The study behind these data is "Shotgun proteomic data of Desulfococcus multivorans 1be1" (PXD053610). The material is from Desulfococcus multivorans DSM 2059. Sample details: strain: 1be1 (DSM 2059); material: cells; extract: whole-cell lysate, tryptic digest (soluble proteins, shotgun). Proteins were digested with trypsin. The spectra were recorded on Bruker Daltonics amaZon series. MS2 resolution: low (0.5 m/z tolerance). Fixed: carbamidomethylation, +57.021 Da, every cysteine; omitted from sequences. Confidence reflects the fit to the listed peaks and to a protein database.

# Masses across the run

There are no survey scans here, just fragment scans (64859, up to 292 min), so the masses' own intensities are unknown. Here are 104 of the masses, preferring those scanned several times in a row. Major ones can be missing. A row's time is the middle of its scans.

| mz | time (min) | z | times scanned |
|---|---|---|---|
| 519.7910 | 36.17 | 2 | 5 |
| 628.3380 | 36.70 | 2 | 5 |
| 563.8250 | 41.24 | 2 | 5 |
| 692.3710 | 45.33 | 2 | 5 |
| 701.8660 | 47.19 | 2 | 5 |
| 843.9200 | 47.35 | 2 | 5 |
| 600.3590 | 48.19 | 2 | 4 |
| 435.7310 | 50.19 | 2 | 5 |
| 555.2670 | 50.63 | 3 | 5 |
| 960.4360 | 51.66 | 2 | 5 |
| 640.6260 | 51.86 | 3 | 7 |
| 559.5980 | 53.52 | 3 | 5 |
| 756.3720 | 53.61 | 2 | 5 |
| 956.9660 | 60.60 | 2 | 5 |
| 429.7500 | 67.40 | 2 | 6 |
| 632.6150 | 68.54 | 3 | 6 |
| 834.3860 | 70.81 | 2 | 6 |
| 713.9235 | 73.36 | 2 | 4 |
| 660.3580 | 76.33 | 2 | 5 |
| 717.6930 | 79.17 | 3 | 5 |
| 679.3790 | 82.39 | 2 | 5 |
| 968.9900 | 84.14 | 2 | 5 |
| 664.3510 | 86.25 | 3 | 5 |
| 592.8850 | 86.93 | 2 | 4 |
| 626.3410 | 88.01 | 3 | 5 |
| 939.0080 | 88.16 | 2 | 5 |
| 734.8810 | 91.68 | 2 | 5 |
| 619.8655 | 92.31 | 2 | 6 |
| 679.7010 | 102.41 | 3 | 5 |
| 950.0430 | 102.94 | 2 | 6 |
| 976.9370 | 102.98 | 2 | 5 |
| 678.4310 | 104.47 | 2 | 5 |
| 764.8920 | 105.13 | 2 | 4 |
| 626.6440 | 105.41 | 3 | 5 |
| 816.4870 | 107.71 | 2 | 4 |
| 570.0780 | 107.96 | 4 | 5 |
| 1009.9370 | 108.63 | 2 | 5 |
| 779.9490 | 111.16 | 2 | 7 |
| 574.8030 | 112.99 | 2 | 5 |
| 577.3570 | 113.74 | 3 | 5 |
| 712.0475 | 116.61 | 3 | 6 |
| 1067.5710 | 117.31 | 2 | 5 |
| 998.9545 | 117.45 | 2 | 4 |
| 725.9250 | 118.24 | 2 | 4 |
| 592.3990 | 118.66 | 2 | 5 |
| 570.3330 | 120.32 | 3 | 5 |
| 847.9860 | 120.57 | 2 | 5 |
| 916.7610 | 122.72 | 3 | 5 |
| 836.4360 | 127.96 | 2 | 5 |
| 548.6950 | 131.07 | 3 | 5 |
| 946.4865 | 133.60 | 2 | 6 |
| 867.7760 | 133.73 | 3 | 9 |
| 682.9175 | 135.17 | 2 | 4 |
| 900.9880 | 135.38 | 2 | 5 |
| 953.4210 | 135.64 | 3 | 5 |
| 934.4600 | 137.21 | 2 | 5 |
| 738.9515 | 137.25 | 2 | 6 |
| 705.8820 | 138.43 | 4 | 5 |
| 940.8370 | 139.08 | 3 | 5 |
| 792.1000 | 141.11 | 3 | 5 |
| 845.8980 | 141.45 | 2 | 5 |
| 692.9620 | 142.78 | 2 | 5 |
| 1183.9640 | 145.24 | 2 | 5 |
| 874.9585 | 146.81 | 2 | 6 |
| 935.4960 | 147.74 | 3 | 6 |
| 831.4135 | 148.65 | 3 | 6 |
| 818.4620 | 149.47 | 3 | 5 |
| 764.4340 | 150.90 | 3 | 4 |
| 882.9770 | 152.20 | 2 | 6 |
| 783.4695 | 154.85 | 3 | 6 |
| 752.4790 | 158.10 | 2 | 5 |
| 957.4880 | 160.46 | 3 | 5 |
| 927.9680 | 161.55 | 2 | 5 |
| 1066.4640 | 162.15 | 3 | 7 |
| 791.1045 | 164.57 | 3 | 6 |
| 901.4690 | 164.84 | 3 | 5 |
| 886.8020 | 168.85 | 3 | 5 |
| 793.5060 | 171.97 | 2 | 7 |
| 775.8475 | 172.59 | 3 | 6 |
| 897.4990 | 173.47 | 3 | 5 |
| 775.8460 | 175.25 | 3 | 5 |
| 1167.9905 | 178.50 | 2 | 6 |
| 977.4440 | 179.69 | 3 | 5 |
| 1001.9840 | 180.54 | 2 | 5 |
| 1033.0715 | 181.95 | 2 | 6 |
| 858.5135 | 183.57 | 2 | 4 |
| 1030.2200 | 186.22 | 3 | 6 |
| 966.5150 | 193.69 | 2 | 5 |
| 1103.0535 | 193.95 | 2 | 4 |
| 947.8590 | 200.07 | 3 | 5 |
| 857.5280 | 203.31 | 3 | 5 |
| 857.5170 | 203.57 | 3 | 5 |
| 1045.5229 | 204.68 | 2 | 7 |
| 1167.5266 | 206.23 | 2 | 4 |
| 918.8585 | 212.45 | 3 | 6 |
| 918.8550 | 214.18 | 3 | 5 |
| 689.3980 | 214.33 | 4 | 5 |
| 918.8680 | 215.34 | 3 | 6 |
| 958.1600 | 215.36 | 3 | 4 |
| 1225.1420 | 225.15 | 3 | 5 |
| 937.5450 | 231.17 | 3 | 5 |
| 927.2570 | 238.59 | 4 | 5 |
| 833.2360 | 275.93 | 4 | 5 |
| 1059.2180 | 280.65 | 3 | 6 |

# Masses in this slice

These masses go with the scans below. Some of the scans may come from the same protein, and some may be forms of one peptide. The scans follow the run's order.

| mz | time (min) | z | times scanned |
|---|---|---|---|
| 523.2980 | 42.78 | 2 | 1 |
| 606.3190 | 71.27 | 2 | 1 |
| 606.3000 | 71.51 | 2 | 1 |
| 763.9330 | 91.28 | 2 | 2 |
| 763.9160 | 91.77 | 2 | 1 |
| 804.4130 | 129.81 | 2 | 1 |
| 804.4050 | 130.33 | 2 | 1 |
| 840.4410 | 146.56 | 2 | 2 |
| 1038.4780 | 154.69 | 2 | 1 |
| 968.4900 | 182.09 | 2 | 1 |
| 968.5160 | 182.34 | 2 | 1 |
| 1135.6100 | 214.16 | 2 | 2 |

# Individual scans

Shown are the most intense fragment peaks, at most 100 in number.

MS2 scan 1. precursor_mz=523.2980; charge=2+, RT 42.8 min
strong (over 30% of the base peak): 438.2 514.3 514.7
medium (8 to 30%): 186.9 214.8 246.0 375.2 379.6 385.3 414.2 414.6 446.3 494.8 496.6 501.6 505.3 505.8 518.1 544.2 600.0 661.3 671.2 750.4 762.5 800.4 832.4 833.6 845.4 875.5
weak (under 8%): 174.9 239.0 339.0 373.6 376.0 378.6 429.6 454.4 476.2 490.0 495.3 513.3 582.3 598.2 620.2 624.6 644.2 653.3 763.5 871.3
Shortlist:
* GILTQSAEAR, almost certain, 99%
Matched peaks:
  514.3 p-H2O 2+
  438.2 y8 2+
  246.0 y2
  671.2 b7
  875.5 y8
  385.3 b4
  661.3 y6
  375.2 y3
  446.3 y4
  800.4 b8
  494.8 y9 2+
  762.5 y7
  513.3 b5
  495.3 b5-H2O
  582.3 b6-H2O
  871.3 b9
  653.3 b7-H2O
  174.9 y1
  644.2 y6-NH3

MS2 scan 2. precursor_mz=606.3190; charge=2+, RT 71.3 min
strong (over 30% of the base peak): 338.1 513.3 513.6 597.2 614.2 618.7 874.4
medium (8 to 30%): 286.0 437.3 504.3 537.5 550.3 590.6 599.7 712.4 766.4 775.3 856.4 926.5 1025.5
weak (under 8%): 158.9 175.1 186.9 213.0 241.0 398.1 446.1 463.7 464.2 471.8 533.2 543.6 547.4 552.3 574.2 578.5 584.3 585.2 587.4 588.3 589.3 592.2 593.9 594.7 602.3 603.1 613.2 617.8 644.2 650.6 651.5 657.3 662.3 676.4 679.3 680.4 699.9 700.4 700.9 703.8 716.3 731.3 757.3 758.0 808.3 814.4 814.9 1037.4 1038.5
Shortlist:
* SVVCSELVYR, almost certain, 99%
Matched peaks:
  513.3 y8 2+
  597.2 p-H2O 2+
  338.1 y2
  874.4 b8
  766.4 y6
  1025.5 y8
  437.3 y3
  926.5 y7
  856.4 b8-H2O
  286.0 b3
  550.3 y4
  775.3 b7
  504.3 y8-H2O 2+
  679.3 y5
  757.3 b7-H2O
  1037.4 b9
  446.1 b4
  533.2 b5
  1038.5 b9 13C
  175.1 y1
  644.2 b6-H2O
  463.7 y7 2+

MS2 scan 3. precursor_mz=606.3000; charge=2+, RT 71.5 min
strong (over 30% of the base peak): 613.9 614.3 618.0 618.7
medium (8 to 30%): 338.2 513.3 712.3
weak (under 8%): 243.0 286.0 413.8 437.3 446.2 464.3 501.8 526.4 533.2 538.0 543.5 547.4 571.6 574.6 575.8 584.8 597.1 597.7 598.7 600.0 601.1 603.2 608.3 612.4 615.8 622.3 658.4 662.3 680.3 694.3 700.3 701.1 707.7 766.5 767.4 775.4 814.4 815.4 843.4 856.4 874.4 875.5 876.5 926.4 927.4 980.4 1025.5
The same precursor as scan 2 and at about the same time. Recurring here: that scan's b4, b8, y2, y3, y8 and y8 2+.
Shortlist:
* SVVCSELVYR, highly likely, 90%
Matched peaks:
  513.3 y8 2+
  338.2 y2
  856.4 b8-H2O
  874.4 b8
  437.3 y3
  1025.5 y8
  446.2 b4

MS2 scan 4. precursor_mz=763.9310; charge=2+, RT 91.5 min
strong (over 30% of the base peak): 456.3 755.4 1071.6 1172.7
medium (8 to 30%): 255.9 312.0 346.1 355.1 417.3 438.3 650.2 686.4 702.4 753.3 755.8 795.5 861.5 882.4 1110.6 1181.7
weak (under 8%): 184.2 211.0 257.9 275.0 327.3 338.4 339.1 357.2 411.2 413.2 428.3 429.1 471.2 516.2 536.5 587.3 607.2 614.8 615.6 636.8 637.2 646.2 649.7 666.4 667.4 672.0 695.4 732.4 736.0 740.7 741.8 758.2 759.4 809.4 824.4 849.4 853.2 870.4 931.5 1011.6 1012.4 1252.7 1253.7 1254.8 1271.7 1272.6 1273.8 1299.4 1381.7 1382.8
Shortlist:
* GVVVTPLESEVAAQK, almost certain, 99%
Matched peaks:
  1071.6 y10
  456.3 b5
  1172.7 y11
  755.4 p-H2O 2+
  1181.7 b12
  417.3 y4
  755.8 p-NH3 2+
  795.5 b8
  346.1 y3
  686.4 y13 2+
  861.5 y8
  1110.6 b11
  882.4 b9
  355.1 b4
  438.3 b5-H2O
  516.2 y5
  732.4 y7
  327.3 a4
  275.0 y2
  1253.7 y12-H2O
  428.3 a5
  1252.7 b13
  1271.7 y12
  666.4 b7
  1011.6 b10
  1254.8 y12-H2O 13C

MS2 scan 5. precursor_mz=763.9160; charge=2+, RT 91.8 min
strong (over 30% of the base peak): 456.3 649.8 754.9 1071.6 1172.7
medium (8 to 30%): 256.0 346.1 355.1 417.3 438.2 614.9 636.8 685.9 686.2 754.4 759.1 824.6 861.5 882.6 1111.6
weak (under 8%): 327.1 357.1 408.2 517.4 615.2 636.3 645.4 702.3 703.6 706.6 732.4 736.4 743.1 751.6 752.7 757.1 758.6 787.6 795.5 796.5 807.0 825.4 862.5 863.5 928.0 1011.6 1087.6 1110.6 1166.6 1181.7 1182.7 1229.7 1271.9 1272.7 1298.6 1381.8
The same precursor as scan 4 and at about the same time. Recurring here: scan 4's y3, y4, y7, y8, y10, y11, y12 and y13 2+.
Shortlist:
* GVVVTPLESEVAAQK, almost certain, 99%
Matched peaks:
  754.9 p-H2O 2+
  1071.6 y10
  1172.7 y11
  456.3 b5
  685.9 y13 2+
  636.8 y12 2+
  882.6 b9
  346.1 y3
  256.0 b3
  355.1 b4
  438.2 b5-H2O
  417.3 y4
  861.5 y8
  732.4 y7
  795.5 b8
  1181.7 b12
  645.4 y6
  327.1 a4
  862.5 y8 13C
  1271.9 y12
  1011.6 b10
  1110.6 b11
  1272.7 y12 13C

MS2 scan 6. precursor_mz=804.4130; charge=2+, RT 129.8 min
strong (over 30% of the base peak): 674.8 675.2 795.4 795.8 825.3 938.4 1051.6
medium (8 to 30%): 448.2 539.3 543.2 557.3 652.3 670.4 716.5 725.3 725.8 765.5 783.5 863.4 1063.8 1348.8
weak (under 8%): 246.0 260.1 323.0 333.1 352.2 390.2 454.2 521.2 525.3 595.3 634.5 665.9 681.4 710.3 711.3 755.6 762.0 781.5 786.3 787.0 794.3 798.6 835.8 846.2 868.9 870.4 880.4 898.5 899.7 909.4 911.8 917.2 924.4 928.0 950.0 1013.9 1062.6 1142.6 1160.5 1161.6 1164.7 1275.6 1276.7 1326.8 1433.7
Shortlist:
* SATPSILLDDFDSAR, almost certain, 99%
Matched peaks:
  674.8 y12 2+
  795.8 p-H2O 2+
  938.4 y8
  825.3 y7
  1051.6 y9
  725.8 y13 2+
  539.3 b6-H2O
  652.3 b7-H2O
  1348.8 y12
  783.5 b8
  765.5 b8-H2O
  670.4 b7
  448.2 y4
  716.5 y13-H2O 2+
  557.3 b6
  333.1 y3
  1160.5 b11
  1275.6 b12
  898.5 b9
  595.3 y5
  710.3 y6
  260.1 b3
  880.4 b9-H2O
  755.6 a8
  1164.7 y10
  1142.6 b11-H2O
  1433.7 b14

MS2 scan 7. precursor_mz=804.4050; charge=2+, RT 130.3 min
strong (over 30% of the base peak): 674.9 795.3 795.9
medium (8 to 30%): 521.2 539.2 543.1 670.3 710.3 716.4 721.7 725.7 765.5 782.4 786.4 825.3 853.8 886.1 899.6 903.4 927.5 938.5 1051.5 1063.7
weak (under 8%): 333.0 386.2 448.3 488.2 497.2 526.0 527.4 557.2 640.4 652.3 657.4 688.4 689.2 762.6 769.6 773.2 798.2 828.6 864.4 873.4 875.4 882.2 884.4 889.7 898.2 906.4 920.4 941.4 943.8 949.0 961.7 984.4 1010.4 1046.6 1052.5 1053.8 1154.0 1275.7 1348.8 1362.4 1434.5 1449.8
Same precursor as scan 6. The peaks in common include that scan's y4, y6, y7, y8, y9, y12, y12 2+ and y13 2+.
Shortlist:
* SATPSILLDDFDSAR, almost certain, 99%
Matched peaks:
  674.9 y12 2+
  795.9 p-H2O 2+
  825.3 y7
  670.3 b7
  938.5 y8
  725.7 y13 2+
  1051.5 y9
  716.4 y13-H2O 2+
  710.3 y6
  539.2 b6-H2O
  765.5 b8-H2O
  333.0 y3
  557.2 b6
  1275.7 b12
  1348.8 y12
  652.3 b7-H2O
  448.3 y4
  1052.5 y9 13C
  1449.8 y13
  920.4 y8-H2O

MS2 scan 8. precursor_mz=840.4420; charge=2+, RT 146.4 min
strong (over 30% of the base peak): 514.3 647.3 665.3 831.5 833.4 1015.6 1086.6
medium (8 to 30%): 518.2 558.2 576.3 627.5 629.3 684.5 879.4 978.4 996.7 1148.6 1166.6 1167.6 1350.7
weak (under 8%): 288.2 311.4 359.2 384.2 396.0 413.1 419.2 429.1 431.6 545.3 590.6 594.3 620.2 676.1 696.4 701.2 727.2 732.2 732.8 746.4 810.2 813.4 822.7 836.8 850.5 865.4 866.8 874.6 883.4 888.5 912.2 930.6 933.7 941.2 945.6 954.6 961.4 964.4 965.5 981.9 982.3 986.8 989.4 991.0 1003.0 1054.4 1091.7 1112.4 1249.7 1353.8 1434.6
Shortlist:
* ESLTYAPSFGLPELR, almost certain, 99%
Matched peaks:
  1015.6 y9
  514.3 y4
  1086.6 y10
  647.3 b6-H2O
  665.3 b6
  684.5 y6
  1166.6 b11
  996.7 b9
  1148.6 b11-H2O
  1167.6 b11 13C
  978.4 b9-H2O
  1350.7 y12
  627.5 y5
  576.3 b5-H2O
  1249.7 y11
  594.3 b5
  813.4 y7-H2O
  288.2 y2

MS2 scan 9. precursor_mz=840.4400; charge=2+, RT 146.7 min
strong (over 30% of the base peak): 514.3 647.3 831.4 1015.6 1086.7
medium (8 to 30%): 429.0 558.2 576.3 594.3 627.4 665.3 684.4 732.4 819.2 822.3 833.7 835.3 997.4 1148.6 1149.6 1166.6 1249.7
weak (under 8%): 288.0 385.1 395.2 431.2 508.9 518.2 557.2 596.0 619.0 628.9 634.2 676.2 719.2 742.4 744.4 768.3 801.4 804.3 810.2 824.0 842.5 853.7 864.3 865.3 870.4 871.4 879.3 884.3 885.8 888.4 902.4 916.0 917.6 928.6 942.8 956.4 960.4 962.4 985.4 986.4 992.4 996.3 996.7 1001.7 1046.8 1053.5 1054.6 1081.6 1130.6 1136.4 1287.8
Same precursor as scan 8 and at about the same time. Recurring here: scan 8's b6, b11, y4, y5, y6, y9, y10 and y11.
Shortlist:
* ESLTYAPSFGLPELR, almost certain, 99%
Matched peaks:
  1015.6 y9
  514.3 y4
  1086.7 y10
  647.3 b6-H2O
  1166.6 b11
  684.4 y6
  665.3 b6
  732.4 y13 2+
  1148.6 b11-H2O
  576.3 b5-H2O
  1249.7 y11
  594.3 b5
  627.4 y5
  1149.6 b11-H2O 13C
  431.2 b4
  744.4 b7-H2O
  1053.5 b10

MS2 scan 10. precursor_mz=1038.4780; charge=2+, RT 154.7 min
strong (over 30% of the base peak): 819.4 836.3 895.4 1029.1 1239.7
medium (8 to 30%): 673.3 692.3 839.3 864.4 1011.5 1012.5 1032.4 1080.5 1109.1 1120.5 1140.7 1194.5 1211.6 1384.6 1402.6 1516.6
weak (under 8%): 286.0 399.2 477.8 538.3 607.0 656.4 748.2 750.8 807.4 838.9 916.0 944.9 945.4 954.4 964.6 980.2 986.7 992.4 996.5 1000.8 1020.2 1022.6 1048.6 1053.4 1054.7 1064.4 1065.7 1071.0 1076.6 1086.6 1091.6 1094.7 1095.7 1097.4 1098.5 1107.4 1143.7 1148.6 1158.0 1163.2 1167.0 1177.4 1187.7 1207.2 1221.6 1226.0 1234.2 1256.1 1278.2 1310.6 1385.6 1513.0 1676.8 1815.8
Shortlist:
* DAVICNYPMFGDGGGFNLK selected as M+1, almost certain, 99%
Matched peaks:
  1239.7 y12
  1029.1 p-H2O 2+
  895.4 y16 2+
  819.4 b7-NH3
  836.3 b7
  864.4 y9
  1211.6 b10
  1402.6 y13
  692.3 y7
  839.3 y15 2+
  1011.5 y10
  1516.6 y14
  1194.5 b10-NH3
  673.3 b6
  1384.6 y13-H2O
  656.4 b6-NH3
  1221.6 y12-H2O
  807.4 y8
  399.2 b4
  1676.8 y15
  944.9 y17 2+
  1064.4 b9
  286.0 b3
  1815.8 b17

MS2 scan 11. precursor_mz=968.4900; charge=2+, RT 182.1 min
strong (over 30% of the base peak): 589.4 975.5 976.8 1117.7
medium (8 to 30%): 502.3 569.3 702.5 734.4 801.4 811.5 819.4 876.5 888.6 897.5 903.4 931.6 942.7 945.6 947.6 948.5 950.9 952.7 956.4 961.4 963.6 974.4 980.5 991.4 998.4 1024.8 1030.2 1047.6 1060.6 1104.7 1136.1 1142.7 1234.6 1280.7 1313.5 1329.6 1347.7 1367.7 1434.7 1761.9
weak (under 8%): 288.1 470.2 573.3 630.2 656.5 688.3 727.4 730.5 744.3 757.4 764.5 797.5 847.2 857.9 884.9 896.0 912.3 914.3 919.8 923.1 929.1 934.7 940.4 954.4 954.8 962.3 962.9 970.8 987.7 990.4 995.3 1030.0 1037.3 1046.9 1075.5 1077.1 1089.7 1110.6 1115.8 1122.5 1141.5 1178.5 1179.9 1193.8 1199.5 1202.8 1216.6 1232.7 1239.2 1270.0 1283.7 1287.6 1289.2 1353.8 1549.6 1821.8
Shortlist:
* AGDVLLSYGDGWISDVIR, almost certain, 99%
Matched peaks:
  1117.7 y10
  589.4 y5
  702.5 y6
  963.6 a10
  945.6 y8
  1347.7 b13
  502.3 y4
  1761.9 b17
  1234.6 b12
  1060.6 y9
  819.4 b8
  1367.7 y12
  569.3 b6
  1280.7 y11
  1434.7 b14
  876.5 b9
  801.4 b8-H2O
  888.6 y7
  797.5 y14 2+
  847.2 y15 2+
  1216.6 b12-H2O
  656.5 b7
  1549.6 b15

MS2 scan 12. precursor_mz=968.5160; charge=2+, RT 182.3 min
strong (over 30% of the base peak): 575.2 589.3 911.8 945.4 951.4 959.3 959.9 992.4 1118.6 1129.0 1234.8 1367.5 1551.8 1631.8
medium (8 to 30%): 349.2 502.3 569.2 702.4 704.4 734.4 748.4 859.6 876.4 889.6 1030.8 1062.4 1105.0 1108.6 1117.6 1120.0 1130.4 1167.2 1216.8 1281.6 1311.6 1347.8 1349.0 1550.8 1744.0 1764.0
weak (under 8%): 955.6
The same precursor as scan 11 and at about the same time. Shared peaks include scan 11's b12, b13, y4, y5, y6, y8, y10 and y12.
Shortlist:
* AGDVLLSYGDGWISDVIR, highly likely, 90%
Matched peaks:
  589.3 y5
  959.9 p-H2O 2+
  1367.5 y12
  945.4 y8
  1234.8 b12
  1347.8 b13
  569.2 b6
  702.4 y6
  1117.6 y10
  502.3 y4
  1744.0 b17-H2O
  876.4 b9

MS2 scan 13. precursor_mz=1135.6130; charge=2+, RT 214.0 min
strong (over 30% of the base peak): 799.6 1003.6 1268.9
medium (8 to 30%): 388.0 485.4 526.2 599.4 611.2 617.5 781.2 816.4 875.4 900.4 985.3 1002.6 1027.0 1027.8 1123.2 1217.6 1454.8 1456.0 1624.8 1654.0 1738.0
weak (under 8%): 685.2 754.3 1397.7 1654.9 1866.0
Shortlist:
* AFTNVLGIGEPGTLLGILVEEK, highly likely, 90%
Matched peaks:
  1268.9 y12
  799.6 b8-NH3
  1002.6 b10
  1027.0 y20 2+
  900.4 y8
  1624.8 y16
  617.5 y5
  985.3 b10-NH3
  1654.0 b17
  1454.8 y14
  816.4 b8
  1738.0 y17
  599.4 y5-H2O
  1866.0 b19
  1397.7 y13
  1654.9 b17 13C
  685.2 b7-H2O

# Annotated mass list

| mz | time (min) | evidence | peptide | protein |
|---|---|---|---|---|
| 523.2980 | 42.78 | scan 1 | GILTQSAEAR | Aminotransferase class I and II (S7V2T7) |
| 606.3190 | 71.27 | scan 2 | SVVCSELVYR | Uncharacterized protein (S7UPU0) |
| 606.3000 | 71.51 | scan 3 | SVVCSELVYR | Uncharacterized protein (S7UPU0) |
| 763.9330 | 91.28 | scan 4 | GVVVTPLESEVAAQK | Uncharacterized protein (S7UPU0) |
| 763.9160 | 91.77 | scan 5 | GVVVTPLESEVAAQK | Uncharacterized protein (S7UPU0) |
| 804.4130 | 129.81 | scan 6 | SATPSILLDDFDSAR | CBS domain containing membrane protein (S7TGP1) |
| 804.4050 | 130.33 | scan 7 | SATPSILLDDFDSAR | CBS domain containing membrane protein (S7TGP1) |
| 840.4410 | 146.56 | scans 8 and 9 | ESLTYAPSFGLPELR | Aminotransferase class I and II (S7V2T7) |
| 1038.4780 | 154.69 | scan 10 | DAVICNYPMFGDGGGFNLK selected as M+1 | Aminotransferase class I and II (S7V2T7) |
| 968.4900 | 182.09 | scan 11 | AGDVLLSYGDGWISDVIR | Uncharacterized protein (S7UPU0) |
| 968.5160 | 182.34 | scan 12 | AGDVLLSYGDGWISDVIR | Uncharacterized protein (S7UPU0) |
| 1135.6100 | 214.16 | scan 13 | AFTNVLGIGEPGTLLGILVEEK | CBS domain containing membrane protein (S7TGP1) |

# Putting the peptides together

- Scans 1, 8, 9 and 10: 3 peptides of Aminotransferase class I and II (dsmv_0378, S7V2T7). These scans cover residues 37-46, 85-99 and 164-182 of its 442 residues.
- Scans 2, 3, 4, 5, 11 and 12: 3 peptides of Uncharacterized protein (dsmv_0769, S7UPU0). These scans cover residues 17-34, 59-73 and 161-170 of its 277 residues.
- Scans 6, 7 and 13: 2 peptides of CBS domain containing membrane protein (dsmv_0661, S7TGP1). These scans cover residues 55-69 and 132-153 of its 225 residues.